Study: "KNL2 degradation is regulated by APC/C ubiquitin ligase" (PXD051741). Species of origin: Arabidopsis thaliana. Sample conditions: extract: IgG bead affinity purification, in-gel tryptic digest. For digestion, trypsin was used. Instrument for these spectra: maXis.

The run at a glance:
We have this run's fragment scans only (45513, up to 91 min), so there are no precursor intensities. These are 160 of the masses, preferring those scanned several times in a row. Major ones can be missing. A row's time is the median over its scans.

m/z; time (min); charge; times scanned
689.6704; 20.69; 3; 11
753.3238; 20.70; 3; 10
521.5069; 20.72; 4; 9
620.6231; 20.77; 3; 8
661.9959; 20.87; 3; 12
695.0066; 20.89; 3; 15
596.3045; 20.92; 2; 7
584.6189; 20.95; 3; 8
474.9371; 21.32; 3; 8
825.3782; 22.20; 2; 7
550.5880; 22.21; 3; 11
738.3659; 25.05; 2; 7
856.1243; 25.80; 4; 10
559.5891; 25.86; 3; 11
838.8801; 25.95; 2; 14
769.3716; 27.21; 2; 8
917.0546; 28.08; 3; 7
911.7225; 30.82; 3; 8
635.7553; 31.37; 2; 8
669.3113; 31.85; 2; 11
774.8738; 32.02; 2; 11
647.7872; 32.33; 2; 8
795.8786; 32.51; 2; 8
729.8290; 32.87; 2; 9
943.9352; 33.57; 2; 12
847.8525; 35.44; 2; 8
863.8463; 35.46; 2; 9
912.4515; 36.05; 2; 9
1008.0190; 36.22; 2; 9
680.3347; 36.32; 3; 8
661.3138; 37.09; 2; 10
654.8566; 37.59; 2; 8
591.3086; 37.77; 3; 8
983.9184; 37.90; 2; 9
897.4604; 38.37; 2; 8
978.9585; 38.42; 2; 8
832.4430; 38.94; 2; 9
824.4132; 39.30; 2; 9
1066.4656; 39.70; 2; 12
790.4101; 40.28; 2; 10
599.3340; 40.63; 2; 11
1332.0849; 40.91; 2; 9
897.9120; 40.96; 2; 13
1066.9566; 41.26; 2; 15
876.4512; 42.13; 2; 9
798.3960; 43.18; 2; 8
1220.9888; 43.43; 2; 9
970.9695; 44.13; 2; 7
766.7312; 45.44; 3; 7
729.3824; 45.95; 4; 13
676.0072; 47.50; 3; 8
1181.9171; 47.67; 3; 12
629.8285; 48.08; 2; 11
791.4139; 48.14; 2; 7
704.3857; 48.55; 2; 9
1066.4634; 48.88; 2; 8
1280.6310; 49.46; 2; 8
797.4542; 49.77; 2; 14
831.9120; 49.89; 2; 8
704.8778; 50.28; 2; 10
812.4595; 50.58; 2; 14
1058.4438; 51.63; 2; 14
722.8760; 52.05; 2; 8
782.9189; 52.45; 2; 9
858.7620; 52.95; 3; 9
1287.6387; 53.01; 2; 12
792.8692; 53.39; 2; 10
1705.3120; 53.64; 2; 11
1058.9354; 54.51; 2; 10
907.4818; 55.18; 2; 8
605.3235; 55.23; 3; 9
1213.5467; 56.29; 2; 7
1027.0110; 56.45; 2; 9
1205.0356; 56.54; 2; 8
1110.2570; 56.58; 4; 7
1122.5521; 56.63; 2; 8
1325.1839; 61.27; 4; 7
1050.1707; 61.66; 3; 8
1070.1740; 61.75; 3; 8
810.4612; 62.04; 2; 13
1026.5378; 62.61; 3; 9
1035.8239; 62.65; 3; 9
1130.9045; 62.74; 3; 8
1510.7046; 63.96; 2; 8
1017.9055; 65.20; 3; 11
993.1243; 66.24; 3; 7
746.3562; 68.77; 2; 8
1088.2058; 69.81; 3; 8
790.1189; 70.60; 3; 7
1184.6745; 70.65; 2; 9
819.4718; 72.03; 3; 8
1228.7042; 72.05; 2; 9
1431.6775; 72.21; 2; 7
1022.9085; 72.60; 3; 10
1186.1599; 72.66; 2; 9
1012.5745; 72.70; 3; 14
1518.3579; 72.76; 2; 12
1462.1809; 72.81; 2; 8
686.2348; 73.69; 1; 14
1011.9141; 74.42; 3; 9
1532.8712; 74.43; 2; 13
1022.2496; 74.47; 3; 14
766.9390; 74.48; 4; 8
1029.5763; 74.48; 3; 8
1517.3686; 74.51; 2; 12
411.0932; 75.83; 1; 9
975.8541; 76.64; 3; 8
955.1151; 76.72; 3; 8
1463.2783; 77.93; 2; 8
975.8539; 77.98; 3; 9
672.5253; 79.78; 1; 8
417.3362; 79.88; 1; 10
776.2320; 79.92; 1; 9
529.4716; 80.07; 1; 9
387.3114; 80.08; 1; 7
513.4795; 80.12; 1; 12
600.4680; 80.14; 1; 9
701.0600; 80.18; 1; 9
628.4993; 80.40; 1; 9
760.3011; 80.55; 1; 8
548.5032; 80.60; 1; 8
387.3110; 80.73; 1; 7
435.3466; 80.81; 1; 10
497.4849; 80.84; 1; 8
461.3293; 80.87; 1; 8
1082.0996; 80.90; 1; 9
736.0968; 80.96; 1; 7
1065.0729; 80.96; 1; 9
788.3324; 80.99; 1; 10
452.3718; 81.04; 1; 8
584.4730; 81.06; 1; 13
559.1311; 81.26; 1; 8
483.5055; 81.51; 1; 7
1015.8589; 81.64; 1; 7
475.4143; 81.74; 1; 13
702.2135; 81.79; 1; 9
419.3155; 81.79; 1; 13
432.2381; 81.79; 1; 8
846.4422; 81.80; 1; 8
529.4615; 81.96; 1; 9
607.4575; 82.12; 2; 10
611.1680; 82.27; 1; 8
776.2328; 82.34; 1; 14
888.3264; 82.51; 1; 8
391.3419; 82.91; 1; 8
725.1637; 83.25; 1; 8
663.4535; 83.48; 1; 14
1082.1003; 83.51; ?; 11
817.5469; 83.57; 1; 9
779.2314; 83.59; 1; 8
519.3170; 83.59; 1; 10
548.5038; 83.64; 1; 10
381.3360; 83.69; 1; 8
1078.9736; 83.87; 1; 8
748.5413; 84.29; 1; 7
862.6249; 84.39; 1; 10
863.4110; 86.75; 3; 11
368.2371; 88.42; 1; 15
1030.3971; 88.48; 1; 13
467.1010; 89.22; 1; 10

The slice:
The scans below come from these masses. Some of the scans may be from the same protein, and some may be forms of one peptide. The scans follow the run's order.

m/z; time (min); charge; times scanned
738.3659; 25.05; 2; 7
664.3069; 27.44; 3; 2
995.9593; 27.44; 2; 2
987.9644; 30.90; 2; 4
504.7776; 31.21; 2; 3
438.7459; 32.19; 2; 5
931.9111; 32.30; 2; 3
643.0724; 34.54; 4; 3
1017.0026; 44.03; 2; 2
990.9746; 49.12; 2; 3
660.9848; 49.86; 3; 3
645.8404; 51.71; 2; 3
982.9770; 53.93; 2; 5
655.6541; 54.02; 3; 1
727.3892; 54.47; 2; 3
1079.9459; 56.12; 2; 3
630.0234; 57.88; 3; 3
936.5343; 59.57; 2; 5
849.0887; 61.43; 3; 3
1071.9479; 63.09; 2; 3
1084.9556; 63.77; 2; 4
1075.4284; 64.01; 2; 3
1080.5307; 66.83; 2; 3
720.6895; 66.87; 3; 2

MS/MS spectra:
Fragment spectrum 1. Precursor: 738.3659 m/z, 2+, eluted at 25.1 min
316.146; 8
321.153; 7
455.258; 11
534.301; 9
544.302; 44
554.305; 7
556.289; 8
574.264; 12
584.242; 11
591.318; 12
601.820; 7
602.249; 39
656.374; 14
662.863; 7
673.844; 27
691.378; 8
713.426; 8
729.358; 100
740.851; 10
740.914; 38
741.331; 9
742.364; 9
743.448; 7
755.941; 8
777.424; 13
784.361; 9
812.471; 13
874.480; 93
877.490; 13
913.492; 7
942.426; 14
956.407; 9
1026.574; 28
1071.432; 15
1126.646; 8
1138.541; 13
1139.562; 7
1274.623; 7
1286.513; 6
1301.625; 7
Possible identities:
#1 EGSDGRPSVGPVYR: 0.99
Peak assignments:
y2-NH3: 321.153
y4: 534.301
y10²⁺: 544.302
b6-H2O: 584.242
y5: 591.318
y11²⁺: 601.820
b6: 602.249
y13²⁺: 673.844
parent-H2O²⁺: 729.358
y7: 777.424
y8: 874.480
b10: 942.426
b12: 1138.541
b13: 1301.625

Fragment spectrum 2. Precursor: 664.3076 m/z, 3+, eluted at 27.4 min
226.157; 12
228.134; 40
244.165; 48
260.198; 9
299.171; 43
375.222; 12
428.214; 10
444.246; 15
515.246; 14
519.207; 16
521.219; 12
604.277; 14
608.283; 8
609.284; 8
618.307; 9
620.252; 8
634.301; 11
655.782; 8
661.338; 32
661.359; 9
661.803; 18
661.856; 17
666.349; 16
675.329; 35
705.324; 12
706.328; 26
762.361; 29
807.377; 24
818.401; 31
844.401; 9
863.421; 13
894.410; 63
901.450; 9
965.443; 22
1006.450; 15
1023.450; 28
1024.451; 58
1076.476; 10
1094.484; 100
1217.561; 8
Possible identities:
#1 KSDIC[Carbamidomethyl]TIM[Oxidation]YTSGTTGDPK: 0.99
Peak assignments:
y2-H2O: 226.157
y2: 244.165
b4: 444.246
b5: 604.277
y6: 618.307
y7: 675.329
b6: 705.324
y8: 762.361
b7: 818.401
y9: 863.421
b8-CH4SO: 901.450
b8: 965.443

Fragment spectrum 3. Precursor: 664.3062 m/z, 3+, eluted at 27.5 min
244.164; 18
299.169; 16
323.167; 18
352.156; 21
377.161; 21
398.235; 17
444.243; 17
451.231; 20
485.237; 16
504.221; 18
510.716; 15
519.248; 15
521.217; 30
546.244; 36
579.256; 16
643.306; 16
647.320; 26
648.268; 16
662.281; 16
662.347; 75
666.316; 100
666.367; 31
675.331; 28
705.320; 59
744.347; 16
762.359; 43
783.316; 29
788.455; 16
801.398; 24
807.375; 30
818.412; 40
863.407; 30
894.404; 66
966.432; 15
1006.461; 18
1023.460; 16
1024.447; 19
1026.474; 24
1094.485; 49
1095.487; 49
The same precursor as scan 2 and at about the same time. The peaks in common include scan 2's b4, b6, b7, y2, y7, y8 and y9.
Possible identities:
#1 KSDIC[Carbamidomethyl]TIM[Oxidation]YTSGTTGDPK: 0.90
Peak assignments:
y2: 244.164
b4: 444.243
y7: 675.331
b6: 705.320
y8-H2O: 744.347
y8: 762.359
b7: 818.412
y9: 863.407
y10: 1026.474

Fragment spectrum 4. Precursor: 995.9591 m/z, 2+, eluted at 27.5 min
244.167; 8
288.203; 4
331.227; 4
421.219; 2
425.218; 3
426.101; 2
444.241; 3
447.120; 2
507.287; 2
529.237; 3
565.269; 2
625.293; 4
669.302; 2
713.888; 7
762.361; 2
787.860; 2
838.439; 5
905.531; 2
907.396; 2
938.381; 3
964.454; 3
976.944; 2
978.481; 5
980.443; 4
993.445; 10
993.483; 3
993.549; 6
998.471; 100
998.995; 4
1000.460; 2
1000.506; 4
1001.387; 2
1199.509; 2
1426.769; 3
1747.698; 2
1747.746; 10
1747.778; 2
The same neutral mass as scan 2, in a different charge state and at about the same time. Recurring here: that scan's b4, y2 and y8.
Possible identities:
#1 KSDIC[Carbamidomethyl]TIM[Oxidation]YTSGTTGDPK: 0.60
#2 none of these: 0.40
Peak assignments:
y2: 244.167
b4: 444.241
y8: 762.361
b16: 1747.746

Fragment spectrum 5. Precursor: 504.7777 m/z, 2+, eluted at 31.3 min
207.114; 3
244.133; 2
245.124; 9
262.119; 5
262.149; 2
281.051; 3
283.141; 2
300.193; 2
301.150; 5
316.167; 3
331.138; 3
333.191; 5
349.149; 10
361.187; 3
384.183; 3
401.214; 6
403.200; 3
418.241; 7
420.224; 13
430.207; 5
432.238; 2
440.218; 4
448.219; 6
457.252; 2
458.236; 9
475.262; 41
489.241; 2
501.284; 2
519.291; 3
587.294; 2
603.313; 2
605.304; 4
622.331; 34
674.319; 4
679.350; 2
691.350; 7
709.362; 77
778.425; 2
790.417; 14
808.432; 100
Possible identities:
#1 TVVSFGGVSR: 0.99
Peak assignments:
y2-NH3: 245.124
internal FGG: 262.119
y2: 262.149
b3: 300.193
internal GGVS: 301.150
internal SFGG: 349.149
internal FGGV: 361.187
y4-NH3: 401.214
y4: 418.241
y5-H2O: 457.252
y5-NH3: 458.236
y5: 475.262
y6-NH3: 605.304
y6: 622.331
y7-H2O: 691.350
y7: 709.362
y8-H2O: 790.417
y8: 808.432

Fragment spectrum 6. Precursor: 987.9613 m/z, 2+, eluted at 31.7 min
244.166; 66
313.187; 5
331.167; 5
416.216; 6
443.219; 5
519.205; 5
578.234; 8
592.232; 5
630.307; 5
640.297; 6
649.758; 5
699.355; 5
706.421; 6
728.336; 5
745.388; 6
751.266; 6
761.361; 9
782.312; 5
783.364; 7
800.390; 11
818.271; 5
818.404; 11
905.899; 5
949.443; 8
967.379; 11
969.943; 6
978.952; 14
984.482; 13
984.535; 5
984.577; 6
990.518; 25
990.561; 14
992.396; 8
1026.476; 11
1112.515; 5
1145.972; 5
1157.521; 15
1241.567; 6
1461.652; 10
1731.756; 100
Against scan 3, this peptide measures about 15.99 Da lighter. The peaks in common include scan 3's b7, y2 and y10.
Possible identities:
#1 KSDIC[Carbamidomethyl]TIMYTSGTTGDPK: 0.90
Peak assignments:
y2: 244.166
b3: 331.167
y4: 416.216
b7-H2O: 800.390
b7: 818.404
b17-H2O²⁺: 905.899
b8: 949.443
parent-H2O²⁺: 978.952
y10: 1026.476
b9: 1112.515
y11: 1157.521
b16: 1731.756

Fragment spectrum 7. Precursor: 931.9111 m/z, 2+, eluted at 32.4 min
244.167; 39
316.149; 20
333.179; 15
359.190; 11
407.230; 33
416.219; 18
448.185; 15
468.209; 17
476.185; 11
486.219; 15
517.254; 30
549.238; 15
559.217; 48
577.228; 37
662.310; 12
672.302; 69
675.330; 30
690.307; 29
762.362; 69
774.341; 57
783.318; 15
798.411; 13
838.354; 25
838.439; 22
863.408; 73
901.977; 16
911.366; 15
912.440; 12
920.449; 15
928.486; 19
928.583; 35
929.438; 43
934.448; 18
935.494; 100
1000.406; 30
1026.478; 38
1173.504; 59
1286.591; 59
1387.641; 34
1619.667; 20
Compared with scan 3, this peptide measures about 128.09 Da lighter. Shared peaks include that scan's y2, y7, y8, y9 and y10. Moved by the same mass: that scan's b4 to 316.149 (b3 here), b6 to 577.228 (b5 here), b7 to 690.307 (b6 here).
Possible identities:
#1 SDIC[Carbamidomethyl]TIM[Oxidation]YTSGTTGDPK: 0.99
Peak assignments:
y2: 244.167
b3: 316.149
y3: 359.190
y4: 416.219
a4: 448.185
b4: 476.185
y5: 517.254
b5-H2O: 559.217
b5: 577.228
b6-H2O: 672.302
y7: 675.330
b6: 690.307
y8: 762.362
y14²⁺: 774.341
y9: 863.408
b8: 1000.406
y10: 1026.478
y11: 1173.504
y12: 1286.591
y13: 1387.641
b15: 1619.667

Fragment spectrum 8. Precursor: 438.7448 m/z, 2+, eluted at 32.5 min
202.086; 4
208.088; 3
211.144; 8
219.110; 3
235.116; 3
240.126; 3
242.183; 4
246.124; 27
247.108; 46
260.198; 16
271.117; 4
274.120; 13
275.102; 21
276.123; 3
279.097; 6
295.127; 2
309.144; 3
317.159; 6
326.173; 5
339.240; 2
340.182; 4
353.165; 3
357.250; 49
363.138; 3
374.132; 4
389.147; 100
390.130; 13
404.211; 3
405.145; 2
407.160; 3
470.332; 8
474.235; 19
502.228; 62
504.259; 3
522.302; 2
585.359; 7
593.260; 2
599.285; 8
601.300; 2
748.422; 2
Possible identities:
#1 QYDLPIK: 0.99
Peak assignments:
internal LP: 211.144
y2: 260.198
b2-H2O: 274.120
b2-NH3: 275.102
internal YD: 279.097
internal DLP: 326.173
y3-H2O: 339.240
y3: 357.250
b3-H2O: 389.147
b3-NH3: 390.130
b3: 407.160
y4: 470.332
b4-H2O: 502.228
y5: 585.359
b5-H2O: 599.285
y6: 748.422

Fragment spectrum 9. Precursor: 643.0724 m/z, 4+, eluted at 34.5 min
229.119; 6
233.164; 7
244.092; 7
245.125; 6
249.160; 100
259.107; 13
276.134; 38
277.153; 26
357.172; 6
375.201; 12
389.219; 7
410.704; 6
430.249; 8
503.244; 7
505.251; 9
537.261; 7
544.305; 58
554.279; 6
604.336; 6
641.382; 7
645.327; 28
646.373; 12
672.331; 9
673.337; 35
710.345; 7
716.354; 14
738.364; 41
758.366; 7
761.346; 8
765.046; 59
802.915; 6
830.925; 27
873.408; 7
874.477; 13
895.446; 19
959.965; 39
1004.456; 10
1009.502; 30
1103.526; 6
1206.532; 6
Possible identities:
#1 YIFQVEEGKEGSDGRPSVGPVYR: 0.90
Peak assignments:
internal VE: 229.119
a2: 249.160
internal FQ: 276.134
b2: 277.153
internal FQV: 375.201
y7²⁺: 389.219
y10²⁺: 544.305
y16³⁺: 554.279
y12²⁺: 645.327
y19³⁺: 673.337
y14²⁺: 738.364
b14-H2O²⁺: 761.346
y21³⁺: 765.046
y16²⁺: 830.925
y8: 874.477
y17²⁺: 895.446
y18²⁺: 959.965
y19²⁺: 1009.502

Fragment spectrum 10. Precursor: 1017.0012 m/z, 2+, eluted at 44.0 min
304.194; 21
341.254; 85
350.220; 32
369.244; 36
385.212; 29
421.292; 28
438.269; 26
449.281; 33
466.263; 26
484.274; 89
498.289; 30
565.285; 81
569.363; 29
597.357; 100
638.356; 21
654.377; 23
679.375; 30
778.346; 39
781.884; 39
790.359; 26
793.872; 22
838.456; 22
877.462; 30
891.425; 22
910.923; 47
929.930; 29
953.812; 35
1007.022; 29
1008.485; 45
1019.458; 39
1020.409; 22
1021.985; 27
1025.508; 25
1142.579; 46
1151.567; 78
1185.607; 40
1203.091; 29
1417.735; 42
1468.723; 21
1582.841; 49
Possible identities:
#1 VIEEC[Carbamidomethyl]FIQHGAAIGFWR: 0.90
Peak assignments:
y4: 565.285
b6: 778.346
y13²⁺: 781.884
y8: 877.462
b7: 891.425
y15²⁺: 910.923
parent-NH3²⁺: 1008.485
y10: 1142.579
b13: 1468.723

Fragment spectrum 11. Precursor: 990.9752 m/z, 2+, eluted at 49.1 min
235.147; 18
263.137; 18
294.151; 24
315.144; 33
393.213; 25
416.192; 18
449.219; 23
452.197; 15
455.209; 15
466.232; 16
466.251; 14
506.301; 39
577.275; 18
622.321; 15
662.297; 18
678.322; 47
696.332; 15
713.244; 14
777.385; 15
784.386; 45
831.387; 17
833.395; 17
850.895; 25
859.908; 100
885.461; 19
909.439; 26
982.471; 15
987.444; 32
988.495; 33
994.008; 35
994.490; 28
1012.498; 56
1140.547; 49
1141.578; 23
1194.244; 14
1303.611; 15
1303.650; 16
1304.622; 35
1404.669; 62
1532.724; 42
Possible identities:
#1 YVWQTYQEVYDIVM[Oxidation]K: 0.99
Peak assignments:
a2: 235.147
b2: 263.137
y2: 294.151
internal WQ: 315.144
y3: 393.213
internal WQT: 416.192
b3: 449.219
y4: 506.301
b4: 577.275
b5: 678.322
y6: 784.386
y13-H2O²⁺: 850.895
y13²⁺: 859.908
y14²⁺: 909.439
parent-NH3²⁺: 982.471
y8-H2O: 994.490
y8: 1012.498
y9: 1140.547
y10: 1303.611
y11: 1404.669
y12: 1532.724

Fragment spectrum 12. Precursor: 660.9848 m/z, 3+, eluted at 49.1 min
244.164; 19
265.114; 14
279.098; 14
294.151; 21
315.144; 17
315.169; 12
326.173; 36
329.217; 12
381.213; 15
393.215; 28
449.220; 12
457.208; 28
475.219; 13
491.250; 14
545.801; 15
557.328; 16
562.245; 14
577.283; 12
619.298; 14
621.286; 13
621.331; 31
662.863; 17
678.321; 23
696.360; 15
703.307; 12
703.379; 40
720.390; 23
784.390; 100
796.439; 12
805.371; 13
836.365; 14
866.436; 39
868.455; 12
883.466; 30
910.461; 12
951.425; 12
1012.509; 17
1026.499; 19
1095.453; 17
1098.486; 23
The same neutral mass as scan 11, at another charge and at about the same time. Shared peaks include scan 11's b3, b4, b5, y2, y3, y6 and y8.
Possible identities:
#1 YVWQTYQEVYDIVM[Oxidation]K: 0.99
Peak assignments:
internal YD: 279.098
y2: 294.151
y3-CH4SO: 329.217
y3: 393.215
b3: 449.220
internal VYDI: 491.250
b4: 577.283
y5: 621.331
b5: 678.321
y6: 784.390
y7-NH3: 866.436
y7: 883.466
b7-H2O: 951.425
y8: 1012.509
b8: 1098.486

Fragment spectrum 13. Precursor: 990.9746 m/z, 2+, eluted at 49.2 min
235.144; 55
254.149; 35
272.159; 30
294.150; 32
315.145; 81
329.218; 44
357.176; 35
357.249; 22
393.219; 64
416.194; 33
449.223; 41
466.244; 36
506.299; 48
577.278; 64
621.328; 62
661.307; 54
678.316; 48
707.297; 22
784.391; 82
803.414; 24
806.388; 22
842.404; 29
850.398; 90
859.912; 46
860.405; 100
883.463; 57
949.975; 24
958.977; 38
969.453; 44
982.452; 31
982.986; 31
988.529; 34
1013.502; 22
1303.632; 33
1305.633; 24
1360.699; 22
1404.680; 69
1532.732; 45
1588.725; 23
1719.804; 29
The same precursor as scan 11 and at about the same time. Shared peaks include scan 11's y2, y3, y4, y6, y10, y11, y12 and y13²⁺.
Possible identities:
#1 YVWQTYQEVYDIVM[Oxidation]K: 0.99
Peak assignments:
a2: 235.144
y2: 294.150
internal WQ: 315.145
y3-CH4SO: 329.218
internal QEV: 357.176
y3: 393.219
internal WQT: 416.194
b3: 449.223
y4: 506.299
b4: 577.278
y5: 621.328
b5-NH3: 661.307
b5: 678.316
y6: 784.391
y13²⁺: 859.912
y7: 883.463
parent-CH4SO²⁺: 958.977
b7: 969.453
parent-NH3²⁺: 982.452
y10: 1303.632
y11: 1404.680
y12: 1532.732
b12: 1588.725

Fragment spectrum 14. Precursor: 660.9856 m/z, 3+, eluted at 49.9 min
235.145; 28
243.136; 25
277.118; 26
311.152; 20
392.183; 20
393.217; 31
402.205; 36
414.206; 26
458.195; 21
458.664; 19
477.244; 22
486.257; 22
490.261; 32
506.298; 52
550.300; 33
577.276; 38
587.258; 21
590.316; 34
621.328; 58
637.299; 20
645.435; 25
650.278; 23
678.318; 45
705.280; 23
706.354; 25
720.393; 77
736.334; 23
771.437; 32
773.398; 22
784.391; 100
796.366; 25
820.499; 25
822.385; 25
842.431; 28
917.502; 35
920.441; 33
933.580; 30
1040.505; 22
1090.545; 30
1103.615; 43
Same neutral mass as scan 13, at another charge. Recurring here: that scan's b4, b5, y3, y4, y5 and y6.
Possible identities:
#1 YVWQTYQEVYDIVM[Oxidation]K: 0.90
Peak assignments:
a2: 235.145
y2-NH3: 277.118
internal EVY: 392.183
y3: 393.217
y4: 506.298
b4: 577.276
y5: 621.328
b5: 678.318
y6-CH4SO: 720.393
y6: 784.391

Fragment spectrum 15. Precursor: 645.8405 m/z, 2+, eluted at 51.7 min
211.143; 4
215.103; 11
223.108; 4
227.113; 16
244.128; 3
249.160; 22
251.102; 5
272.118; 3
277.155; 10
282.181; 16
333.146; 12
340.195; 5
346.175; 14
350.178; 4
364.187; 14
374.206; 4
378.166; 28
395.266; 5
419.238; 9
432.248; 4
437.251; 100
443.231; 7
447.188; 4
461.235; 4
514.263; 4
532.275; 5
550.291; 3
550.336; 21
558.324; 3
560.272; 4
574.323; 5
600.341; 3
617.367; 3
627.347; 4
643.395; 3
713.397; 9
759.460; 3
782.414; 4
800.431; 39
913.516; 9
Possible identities:
#1 DVYLSYLPLAH: 0.75
#2 DVYISYLPLAH: 0.20
I/L variants: identical fragment masses.
Peak assignments under the best match:
internal LP: 211.143
b2: 215.103
internal SY-CO: 223.108
y2: 227.113
internal YL-CO: 249.160
internal SY: 251.102
internal YL: 277.155
internal PLA: 282.181
y3: 340.195
internal YLS-H2O: 346.175
internal YLS: 364.187
internal YLP: 374.206
b3: 378.166
internal LPLA: 395.266
y4-H2O: 419.238
y4: 437.251
y5: 550.336
b5-H2O: 560.272
y6: 713.397
y7-H2O: 782.414
y7: 800.431
y8: 913.516

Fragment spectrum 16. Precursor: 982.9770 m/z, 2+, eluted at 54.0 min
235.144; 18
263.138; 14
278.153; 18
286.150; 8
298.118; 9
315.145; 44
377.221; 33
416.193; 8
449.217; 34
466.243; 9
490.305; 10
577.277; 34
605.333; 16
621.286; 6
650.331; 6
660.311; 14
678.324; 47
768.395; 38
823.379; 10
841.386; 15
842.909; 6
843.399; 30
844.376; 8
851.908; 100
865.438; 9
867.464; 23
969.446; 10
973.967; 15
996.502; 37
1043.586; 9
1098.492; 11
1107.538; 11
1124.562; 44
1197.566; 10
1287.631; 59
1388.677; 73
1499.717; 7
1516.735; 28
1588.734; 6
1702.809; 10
Against scan 12, this peptide measures about 15.99 Da lighter. Recurring here: scan 12's b3, b4, b5 and b8. Shifted by that mass: that scan's y2 to 278.153, y3 to 377.221, y5 to 605.333, y6 to 768.395, y7 to 867.464.
Possible identities:
#1 YVWQTYQEVYDIVMK: 0.99
Peak assignments:
a2: 235.144
b2: 263.138
y2: 278.153
internal WQ: 315.145
y3: 377.221
internal WQT: 416.193
b3: 449.217
y4: 490.305
b4: 577.277
y5: 605.333
a5: 650.331
b5-H2O: 660.311
b5: 678.324
y6: 768.395
b6-H2O: 823.379
b6: 841.386
y13-H2O²⁺: 842.909
y13-NH3²⁺: 843.399
y13²⁺: 851.908
y7: 867.464
b7: 969.446
parent-H2O²⁺: 973.967
y8: 996.502
b8: 1098.492
y9-NH3: 1107.538
y9: 1124.562
b9: 1197.566
y10: 1287.631
y11: 1388.677
y12-NH3: 1499.717
y12: 1516.735
b12: 1588.734
y13: 1702.809

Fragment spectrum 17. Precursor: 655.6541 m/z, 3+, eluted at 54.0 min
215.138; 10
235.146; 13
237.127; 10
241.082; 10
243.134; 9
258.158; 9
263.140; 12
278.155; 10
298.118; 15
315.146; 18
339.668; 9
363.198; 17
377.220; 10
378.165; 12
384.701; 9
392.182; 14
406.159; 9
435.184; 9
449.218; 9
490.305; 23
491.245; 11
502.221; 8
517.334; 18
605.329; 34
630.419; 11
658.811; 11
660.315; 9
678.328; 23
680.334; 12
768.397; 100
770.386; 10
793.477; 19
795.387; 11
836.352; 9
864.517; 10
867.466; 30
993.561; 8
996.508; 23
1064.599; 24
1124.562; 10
The same neutral mass as scan 16, in a different charge state and at about the same time. Recurring here: scan 16's y2, y3, y4, y5, y6, y7, y8 and y9.
Possible identities:
#1 YVWQTYQEVYDIVMK: 0.99
Peak assignments:
a2: 235.146
b2: 263.140
y2: 278.155
internal WQ: 315.146
y3: 377.220
internal VYD: 378.165
y6²⁺: 384.701
internal EVY: 392.182
b3: 449.218
y4: 490.305
y5: 605.329
b5-H2O: 660.315
b5: 678.328
y6: 768.397
y7: 867.466
y8: 996.508
y9: 1124.562

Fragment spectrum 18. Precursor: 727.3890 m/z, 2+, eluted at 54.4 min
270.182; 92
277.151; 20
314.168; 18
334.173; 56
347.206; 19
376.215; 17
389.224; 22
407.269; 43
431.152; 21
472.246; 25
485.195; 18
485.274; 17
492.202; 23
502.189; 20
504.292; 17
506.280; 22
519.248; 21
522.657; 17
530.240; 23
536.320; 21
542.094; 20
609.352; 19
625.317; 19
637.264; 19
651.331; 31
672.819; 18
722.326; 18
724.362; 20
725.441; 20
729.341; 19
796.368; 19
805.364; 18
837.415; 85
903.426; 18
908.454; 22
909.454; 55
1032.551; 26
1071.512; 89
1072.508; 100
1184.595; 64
Possible identities:
#1 GLVIYAWDEFLK: 0.99
Peak assignments:
b3: 270.182
y3: 407.269
y5: 651.331
y6: 837.415
y7: 908.454
y8: 1071.512
y8+i: 1072.508
y9: 1184.595

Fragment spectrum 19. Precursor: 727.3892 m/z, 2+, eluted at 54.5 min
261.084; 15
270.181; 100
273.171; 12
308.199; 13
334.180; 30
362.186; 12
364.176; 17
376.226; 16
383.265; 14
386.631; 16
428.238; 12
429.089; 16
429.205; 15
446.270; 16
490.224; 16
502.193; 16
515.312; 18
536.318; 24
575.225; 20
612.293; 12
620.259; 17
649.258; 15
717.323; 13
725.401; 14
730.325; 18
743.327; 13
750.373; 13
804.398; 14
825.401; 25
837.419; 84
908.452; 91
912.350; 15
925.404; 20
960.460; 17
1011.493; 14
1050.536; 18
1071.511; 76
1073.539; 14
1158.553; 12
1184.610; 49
Same precursor as scan 18 and at about the same time. Recurring here: that scan's b3, y6, y7, y8 and y9.
Possible identities:
#1 GLVIYAWDEFLK: 0.90
Peak assignments:
b3: 270.181
internal VIY: 376.226
b4: 383.265
internal AWDE: 502.193
y4: 536.318
y6: 837.419
y7: 908.452
y8: 1071.511
y9: 1184.610

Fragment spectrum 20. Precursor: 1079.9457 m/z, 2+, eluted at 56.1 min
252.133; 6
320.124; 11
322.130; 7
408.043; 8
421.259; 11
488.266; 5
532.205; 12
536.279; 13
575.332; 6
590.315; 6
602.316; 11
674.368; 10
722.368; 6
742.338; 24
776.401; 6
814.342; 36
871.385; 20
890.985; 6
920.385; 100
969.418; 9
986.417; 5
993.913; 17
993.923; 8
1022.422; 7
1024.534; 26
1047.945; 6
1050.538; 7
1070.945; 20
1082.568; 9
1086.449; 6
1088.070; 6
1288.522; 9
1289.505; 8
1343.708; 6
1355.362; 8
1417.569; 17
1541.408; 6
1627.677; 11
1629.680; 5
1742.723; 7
Possible identities:
#1 DGFPDPIEGM[Oxidation]DSC[Carbamidomethyl]WDVFR: 0.99
Peak assignments:
b3: 320.124
y3: 421.259
b5: 532.205
y4: 536.279
y5: 722.368
b7: 742.338
y13²⁺: 814.342
b8: 871.385
y15²⁺: 920.385
y7: 969.418
y16²⁺: 993.923
y17²⁺: 1022.422
parent-CH4SO²⁺: 1047.945
parent-H2O²⁺: 1070.945
y10: 1288.522
y11: 1417.569
y13: 1627.677
y14: 1742.723

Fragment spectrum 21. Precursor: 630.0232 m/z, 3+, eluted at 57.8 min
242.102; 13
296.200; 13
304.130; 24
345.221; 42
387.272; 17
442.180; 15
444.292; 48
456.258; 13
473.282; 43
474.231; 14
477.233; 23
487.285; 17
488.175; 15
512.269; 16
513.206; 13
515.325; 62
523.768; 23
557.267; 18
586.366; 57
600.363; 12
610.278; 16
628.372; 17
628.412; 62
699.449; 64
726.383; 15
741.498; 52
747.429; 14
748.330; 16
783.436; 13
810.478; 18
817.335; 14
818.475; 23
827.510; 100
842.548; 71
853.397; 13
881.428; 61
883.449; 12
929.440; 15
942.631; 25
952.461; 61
Possible identities:
#1 GVM[Oxidation]ISNESIVTLIAGVIR: 0.90
Peak assignments:
b3: 304.130
y3: 387.272
y4: 444.292
y5: 515.325
y6: 628.412
y7: 741.498
b8-NH3: 817.335
y8: 842.548
b9-CH4SO: 883.449
b9-H2O: 929.440

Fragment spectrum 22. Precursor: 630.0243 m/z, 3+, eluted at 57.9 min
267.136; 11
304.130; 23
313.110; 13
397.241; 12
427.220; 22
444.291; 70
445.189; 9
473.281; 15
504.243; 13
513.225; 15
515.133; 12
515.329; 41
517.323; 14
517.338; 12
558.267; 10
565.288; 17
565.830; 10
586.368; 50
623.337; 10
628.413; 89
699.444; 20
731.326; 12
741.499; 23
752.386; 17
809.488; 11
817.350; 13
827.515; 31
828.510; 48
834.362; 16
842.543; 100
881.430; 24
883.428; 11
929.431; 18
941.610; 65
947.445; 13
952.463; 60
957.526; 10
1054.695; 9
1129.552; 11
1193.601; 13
The same precursor as scan 21 and at about the same time. Shared peaks include scan 21's b3, y4, y5, y6, y7 and y8.
Possible identities:
#1 GVM[Oxidation]ISNESIVTLIAGVIR: 0.99
Peak assignments:
b3: 304.130
y4: 444.291
b5: 504.243
y5: 515.329
y6: 628.413
y7: 741.499
b8: 834.362
y8: 842.543
b9-H2O: 929.431
y9: 941.610
b9: 947.445
y10: 1054.695
b11-H2O: 1129.552

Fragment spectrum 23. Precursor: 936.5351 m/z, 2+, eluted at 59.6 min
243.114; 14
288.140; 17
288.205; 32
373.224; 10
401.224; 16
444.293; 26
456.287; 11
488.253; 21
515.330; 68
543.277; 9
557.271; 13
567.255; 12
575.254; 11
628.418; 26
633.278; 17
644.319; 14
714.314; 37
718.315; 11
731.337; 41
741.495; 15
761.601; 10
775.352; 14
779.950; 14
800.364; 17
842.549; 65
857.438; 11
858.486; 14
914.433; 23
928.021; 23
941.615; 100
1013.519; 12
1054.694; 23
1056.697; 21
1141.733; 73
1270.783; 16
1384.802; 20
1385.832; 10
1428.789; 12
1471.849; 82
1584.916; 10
Relative to scan 21, this peptide measures about 15.99 Da lighter. Recurring here: scan 21's y4, y5, y6, y7 and y8. Moved by the same mass: that scan's b3 to 288.140.
Possible identities:
#1 GVMISNESIVTLIAGVIR: 0.99
Peak assignments:
b3: 288.140
y2: 288.205
a4: 373.224
b4: 401.224
y4: 444.293
b5: 488.253
y5: 515.330
y6: 628.418
b7-NH3: 714.314
b7: 731.337
y7: 741.495
b8-H2O: 800.364
y8: 842.549
y16²⁺: 858.486
b9-NH3: 914.433
parent-NH3²⁺: 928.021
y9: 941.615
y10: 1054.694
y11: 1141.733
y12: 1270.783
y13: 1384.802
b14: 1428.789
y14: 1471.849
y15: 1584.916

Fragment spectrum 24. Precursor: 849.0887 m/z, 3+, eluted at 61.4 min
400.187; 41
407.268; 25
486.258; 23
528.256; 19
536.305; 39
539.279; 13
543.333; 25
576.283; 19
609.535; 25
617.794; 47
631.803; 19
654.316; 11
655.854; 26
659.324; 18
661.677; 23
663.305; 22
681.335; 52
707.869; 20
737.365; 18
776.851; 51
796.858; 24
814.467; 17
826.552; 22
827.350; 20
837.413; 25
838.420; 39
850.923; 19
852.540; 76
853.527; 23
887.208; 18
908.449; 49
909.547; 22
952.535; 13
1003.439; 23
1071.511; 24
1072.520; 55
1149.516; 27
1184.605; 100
Relative to scan 19, this peptide measures about 1091.48 Da heavier. Shared peaks include that scan's y4, y6, y7, y8 and y9.
Possible identities:
#1 EQKEEAETFGLVIYAWDEFLK: 0.90
Peak assignments:
y3: 407.268
y4: 536.305
b11²⁺: 631.803
b12²⁺: 681.335
b7-NH3: 827.350
y6: 837.413
y7: 908.449
y8: 1071.511
b10: 1149.516
y9: 1184.605

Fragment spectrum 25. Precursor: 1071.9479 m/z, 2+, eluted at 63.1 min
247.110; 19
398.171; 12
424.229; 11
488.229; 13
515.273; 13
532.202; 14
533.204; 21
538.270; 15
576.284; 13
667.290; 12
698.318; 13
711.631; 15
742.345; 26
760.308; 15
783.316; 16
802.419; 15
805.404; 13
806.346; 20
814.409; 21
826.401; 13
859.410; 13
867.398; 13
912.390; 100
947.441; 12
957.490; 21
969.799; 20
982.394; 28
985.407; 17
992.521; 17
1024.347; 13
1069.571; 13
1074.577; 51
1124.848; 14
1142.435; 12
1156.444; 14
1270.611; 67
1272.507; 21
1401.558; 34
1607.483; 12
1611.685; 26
Compared with scan 20, this peptide measures about 16.00 Da lighter. The peaks in common include scan 20's b5 and b7. Moved by the same mass, divided by the ion's charge: that scan's y10 to 1272.507, y11 to 1401.558, y13 to 1611.685, y13²⁺ to 806.346, y15²⁺ to 912.390.
Possible identities:
#1 DGFPDPIEGMDSC[Carbamidomethyl]WDVFR: 0.60
#2 none of these: 0.40
Peak assignments:
b5: 532.202
b7: 742.345
y13²⁺: 806.346
y15²⁺: 912.390
b11-H2O: 1156.444
y10: 1272.507
y11: 1401.558
y13: 1611.685

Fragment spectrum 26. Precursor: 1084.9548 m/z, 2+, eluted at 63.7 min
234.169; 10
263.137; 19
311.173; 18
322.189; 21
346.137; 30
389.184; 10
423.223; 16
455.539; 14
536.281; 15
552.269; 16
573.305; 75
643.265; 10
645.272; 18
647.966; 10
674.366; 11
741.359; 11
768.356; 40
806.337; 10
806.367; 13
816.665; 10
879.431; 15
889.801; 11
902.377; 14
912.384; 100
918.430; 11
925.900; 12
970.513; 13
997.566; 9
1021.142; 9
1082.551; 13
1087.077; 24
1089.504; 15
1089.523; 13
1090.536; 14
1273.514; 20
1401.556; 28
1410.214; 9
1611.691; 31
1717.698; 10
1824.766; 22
Possible identities:
#1 [Delta:H(2)C(2)]-DGFPDPIEGMDSC[Carbamidomethyl]WDVFR: 0.35
#2 none of these: 0.65
Peak assignments:
y2: 322.189
b3: 346.137
internal PDPI: 423.223
y4: 536.281
internal PDPIE: 552.269
b7: 768.356
y13²⁺: 806.337
y15²⁺: 912.384
y11: 1401.556
y13: 1611.691

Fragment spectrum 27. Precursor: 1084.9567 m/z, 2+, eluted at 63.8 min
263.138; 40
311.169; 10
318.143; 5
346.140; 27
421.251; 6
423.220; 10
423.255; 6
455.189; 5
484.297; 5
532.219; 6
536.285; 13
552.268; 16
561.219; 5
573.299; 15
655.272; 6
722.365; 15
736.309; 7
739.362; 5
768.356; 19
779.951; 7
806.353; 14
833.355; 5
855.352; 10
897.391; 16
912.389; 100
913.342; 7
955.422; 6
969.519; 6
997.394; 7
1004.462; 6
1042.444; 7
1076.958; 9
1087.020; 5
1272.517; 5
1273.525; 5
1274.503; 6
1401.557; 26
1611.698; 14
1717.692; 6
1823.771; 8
Possible identities:
#1 [Delta:H(2)C(2)]-DGFPDPIEGMDSC[Carbamidomethyl]WDVFR: 0.40
#2 none of these: 0.60
Peak assignments:
a3: 318.143
b3: 346.140
y3: 421.251
y4: 536.285
internal PDPIE: 552.268
b6: 655.272
y5: 722.365
b7: 768.356
y13²⁺: 806.353
y14-NH3²⁺: 855.352
b8: 897.391
y15²⁺: 912.389
y10: 1272.517
y10+i: 1273.525
y11: 1401.557
y13: 1611.698
y15: 1823.771

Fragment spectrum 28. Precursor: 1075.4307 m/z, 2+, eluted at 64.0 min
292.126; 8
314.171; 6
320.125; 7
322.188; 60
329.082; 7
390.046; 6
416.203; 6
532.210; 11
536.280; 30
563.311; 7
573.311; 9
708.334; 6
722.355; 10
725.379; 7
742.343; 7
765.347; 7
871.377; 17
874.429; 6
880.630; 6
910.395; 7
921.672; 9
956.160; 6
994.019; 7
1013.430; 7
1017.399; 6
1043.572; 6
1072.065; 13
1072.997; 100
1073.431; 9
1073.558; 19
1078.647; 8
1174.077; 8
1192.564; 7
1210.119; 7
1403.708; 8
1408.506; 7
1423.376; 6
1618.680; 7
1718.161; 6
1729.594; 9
Possible identities:
#1 DGFPDPIEGM[Oxidation]DSC[Trioxidation]WDVFR: 0.40
#2 none of these: 0.60
Peak assignments:
a3: 292.126
b3: 320.125
y2: 322.188
b5: 532.210
y4: 536.280
y5: 722.355
b7: 742.343
b8: 871.377
b9-H2O: 910.395
y11: 1408.506
y13: 1618.680
b15: 1729.594

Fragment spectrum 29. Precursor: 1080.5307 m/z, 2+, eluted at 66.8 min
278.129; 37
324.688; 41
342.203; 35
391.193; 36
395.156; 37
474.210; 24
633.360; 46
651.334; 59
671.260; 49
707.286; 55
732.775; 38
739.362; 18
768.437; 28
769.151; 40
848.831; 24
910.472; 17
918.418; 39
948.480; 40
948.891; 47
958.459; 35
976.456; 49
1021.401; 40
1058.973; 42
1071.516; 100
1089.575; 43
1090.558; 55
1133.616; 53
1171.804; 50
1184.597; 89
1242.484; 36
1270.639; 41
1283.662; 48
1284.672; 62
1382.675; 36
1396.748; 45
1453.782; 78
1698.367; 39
Against scan 19, this peptide measures about 706.28 Da heavier. Recurring here: scan 19's y8 and y9. Shifted by that mass: scan 19's b3 to 976.456 (b9 here).
Possible identities:
#1 EEAETFGLVIYAWDEFLK: 0.90
Peak assignments:
y5: 651.334
b6: 707.286
b9-H2O: 958.459
b9: 976.456
y8: 1071.516
y9: 1184.597
y10: 1283.662
y10+i: 1284.672
y11: 1396.748
y12: 1453.782

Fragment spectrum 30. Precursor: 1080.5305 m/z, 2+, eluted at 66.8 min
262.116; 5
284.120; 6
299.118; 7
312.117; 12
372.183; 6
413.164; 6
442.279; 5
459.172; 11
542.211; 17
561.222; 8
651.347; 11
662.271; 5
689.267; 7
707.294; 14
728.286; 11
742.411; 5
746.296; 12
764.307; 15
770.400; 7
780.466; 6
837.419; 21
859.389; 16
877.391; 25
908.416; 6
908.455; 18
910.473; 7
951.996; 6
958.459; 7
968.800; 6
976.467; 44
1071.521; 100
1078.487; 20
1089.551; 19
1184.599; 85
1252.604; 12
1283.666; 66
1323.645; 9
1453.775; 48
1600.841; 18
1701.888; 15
The same precursor as scan 29 and at about the same time. Recurring here: that scan's b6, b9, y5, y8, y9, y10 and y12.
Possible identities:
#1 EEAETFGLVIYAWDEFLK: 0.99
Peak assignments:
b3-H2O: 312.117
b4: 459.172
b5-H2O: 542.211
y5: 651.347
b6-H2O: 689.267
b6: 707.294
b7-H2O: 746.296
b7: 764.307
y6: 837.419
b8-H2O: 859.389
b8: 877.391
y7: 908.455
b9-H2O: 958.459
b9: 976.467
y8: 1071.521
b10: 1089.551
y9: 1184.599
b11: 1252.604
y10: 1283.666
b12: 1323.645
y12: 1453.775
y13: 1600.841
y14: 1701.888

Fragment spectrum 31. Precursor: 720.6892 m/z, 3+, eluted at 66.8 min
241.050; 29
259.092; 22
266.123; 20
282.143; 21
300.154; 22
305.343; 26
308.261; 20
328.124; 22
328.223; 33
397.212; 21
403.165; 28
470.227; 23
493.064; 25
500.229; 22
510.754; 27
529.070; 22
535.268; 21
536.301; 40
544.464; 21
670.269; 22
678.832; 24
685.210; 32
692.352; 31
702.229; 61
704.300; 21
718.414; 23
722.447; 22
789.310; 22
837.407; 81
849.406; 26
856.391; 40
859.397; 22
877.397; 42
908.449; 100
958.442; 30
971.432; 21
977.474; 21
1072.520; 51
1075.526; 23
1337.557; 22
Same neutral mass as scan 30, at another charge and at about the same time. Recurring here: scan 30's b8, y6 and y7.
Possible identities:
#1 EEAETFGLVIYAWDEFLK: 0.90
Peak assignments:
b2: 259.092
y4: 536.301
y6: 837.407
b8-H2O: 859.397
b8: 877.397
y7: 908.449
b9-H2O: 958.442

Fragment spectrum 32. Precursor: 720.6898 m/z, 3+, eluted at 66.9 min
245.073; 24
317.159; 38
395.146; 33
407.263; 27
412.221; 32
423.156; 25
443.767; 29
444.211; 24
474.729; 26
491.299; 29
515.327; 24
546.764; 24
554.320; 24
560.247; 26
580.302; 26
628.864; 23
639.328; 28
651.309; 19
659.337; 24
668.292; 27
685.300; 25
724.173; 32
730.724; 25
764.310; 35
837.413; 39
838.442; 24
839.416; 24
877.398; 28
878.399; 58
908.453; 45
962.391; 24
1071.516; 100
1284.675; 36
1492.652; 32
Same neutral mass as scan 30, in a different charge state and at about the same time. Shared peaks include that scan's b7, b8, y6, y7 and y8.
Possible identities:
#1 EEAETFGLVIYAWDEFLK: 0.90
Peak assignments:
y3: 407.263
b7: 764.310
y6: 837.413
b8: 877.398
y7: 908.453
y8: 1071.516

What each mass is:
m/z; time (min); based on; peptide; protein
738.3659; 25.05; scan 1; EGSDGRPSVGPVYR; LACS4
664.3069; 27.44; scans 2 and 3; KSDIC[Carbamidomethyl]TIM[Oxidation]YTSGTTGDPK; LACS4
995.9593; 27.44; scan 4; KSDIC[Carbamidomethyl]TIM[Oxidation]YTSGTTGDPK (uncertain); LACS4, if the peptide is right
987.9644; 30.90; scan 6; KSDIC[Carbamidomethyl]TIMYTSGTTGDPK; LACS4
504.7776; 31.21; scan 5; TVVSFGGVSR; LACS4
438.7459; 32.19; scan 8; QYDLPIK; LACS4
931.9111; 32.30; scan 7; SDIC[Carbamidomethyl]TIM[Oxidation]YTSGTTGDPK; LACS4 (or a close relative)
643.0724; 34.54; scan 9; YIFQVEEGKEGSDGRPSVGPVYR; LACS4
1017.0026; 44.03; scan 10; VIEEC[Carbamidomethyl]FIQHGAAIGFWR; LACS4
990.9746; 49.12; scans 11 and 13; YVWQTYQEVYDIVM[Oxidation]K; LACS4
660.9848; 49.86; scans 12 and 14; YVWQTYQEVYDIVM[Oxidation]K; LACS4
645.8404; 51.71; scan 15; DVYLSYLPLAH (I or L uncertain); LACS4 (or a close relative)
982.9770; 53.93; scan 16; YVWQTYQEVYDIVMK; LACS4
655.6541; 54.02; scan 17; YVWQTYQEVYDIVMK; LACS4
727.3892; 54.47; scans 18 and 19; GLVIYAWDEFLK; LACS4
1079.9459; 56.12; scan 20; DGFPDPIEGM[Oxidation]DSC[Carbamidomethyl]WDVFR; LACS4
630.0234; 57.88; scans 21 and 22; GVM[Oxidation]ISNESIVTLIAGVIR; LACS4
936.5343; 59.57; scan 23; GVMISNESIVTLIAGVIR; LACS4
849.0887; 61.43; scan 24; EQKEEAETFGLVIYAWDEFLK; LACS4
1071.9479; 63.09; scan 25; DGFPDPIEGMDSC[Carbamidomethyl]WDVFR (uncertain); LACS4, if the peptide is right
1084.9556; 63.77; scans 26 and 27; [Delta:H(2)C(2)]-DGFPDPIEGMDSC[Carbamidomethyl]WDVFR (only a guess); LACS4, if the peptide is right
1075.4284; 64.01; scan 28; DGFPDPIEGM[Oxidation]DSC[Trioxidation]WDVFR (only a guess); LACS4, if the peptide is right
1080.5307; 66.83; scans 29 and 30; EEAETFGLVIYAWDEFLK; LACS4
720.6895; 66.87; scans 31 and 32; EEAETFGLVIYAWDEFLK; LACS4

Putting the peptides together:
- Scans 1, 2, 3, 5, 6, 7, 8, 9, 10, 11, 12, 13, 14, 15, 16, 17, 18, 19, 20, 21, 22, 23, 24, 29, 30, 31 and 32: 14 peptides of Long chain acyl-CoA synthetase 4 (LACS4, Q9T0A0). These scans cover residues 7-29, 35-52, 77-91, 178-208, 214-220, 222-257, 270-280 and 285-301 of its 666 residues. 2 of the peptides could also come from a close relative. Scans 4, 25, 26, 27 and 28 may belong here too.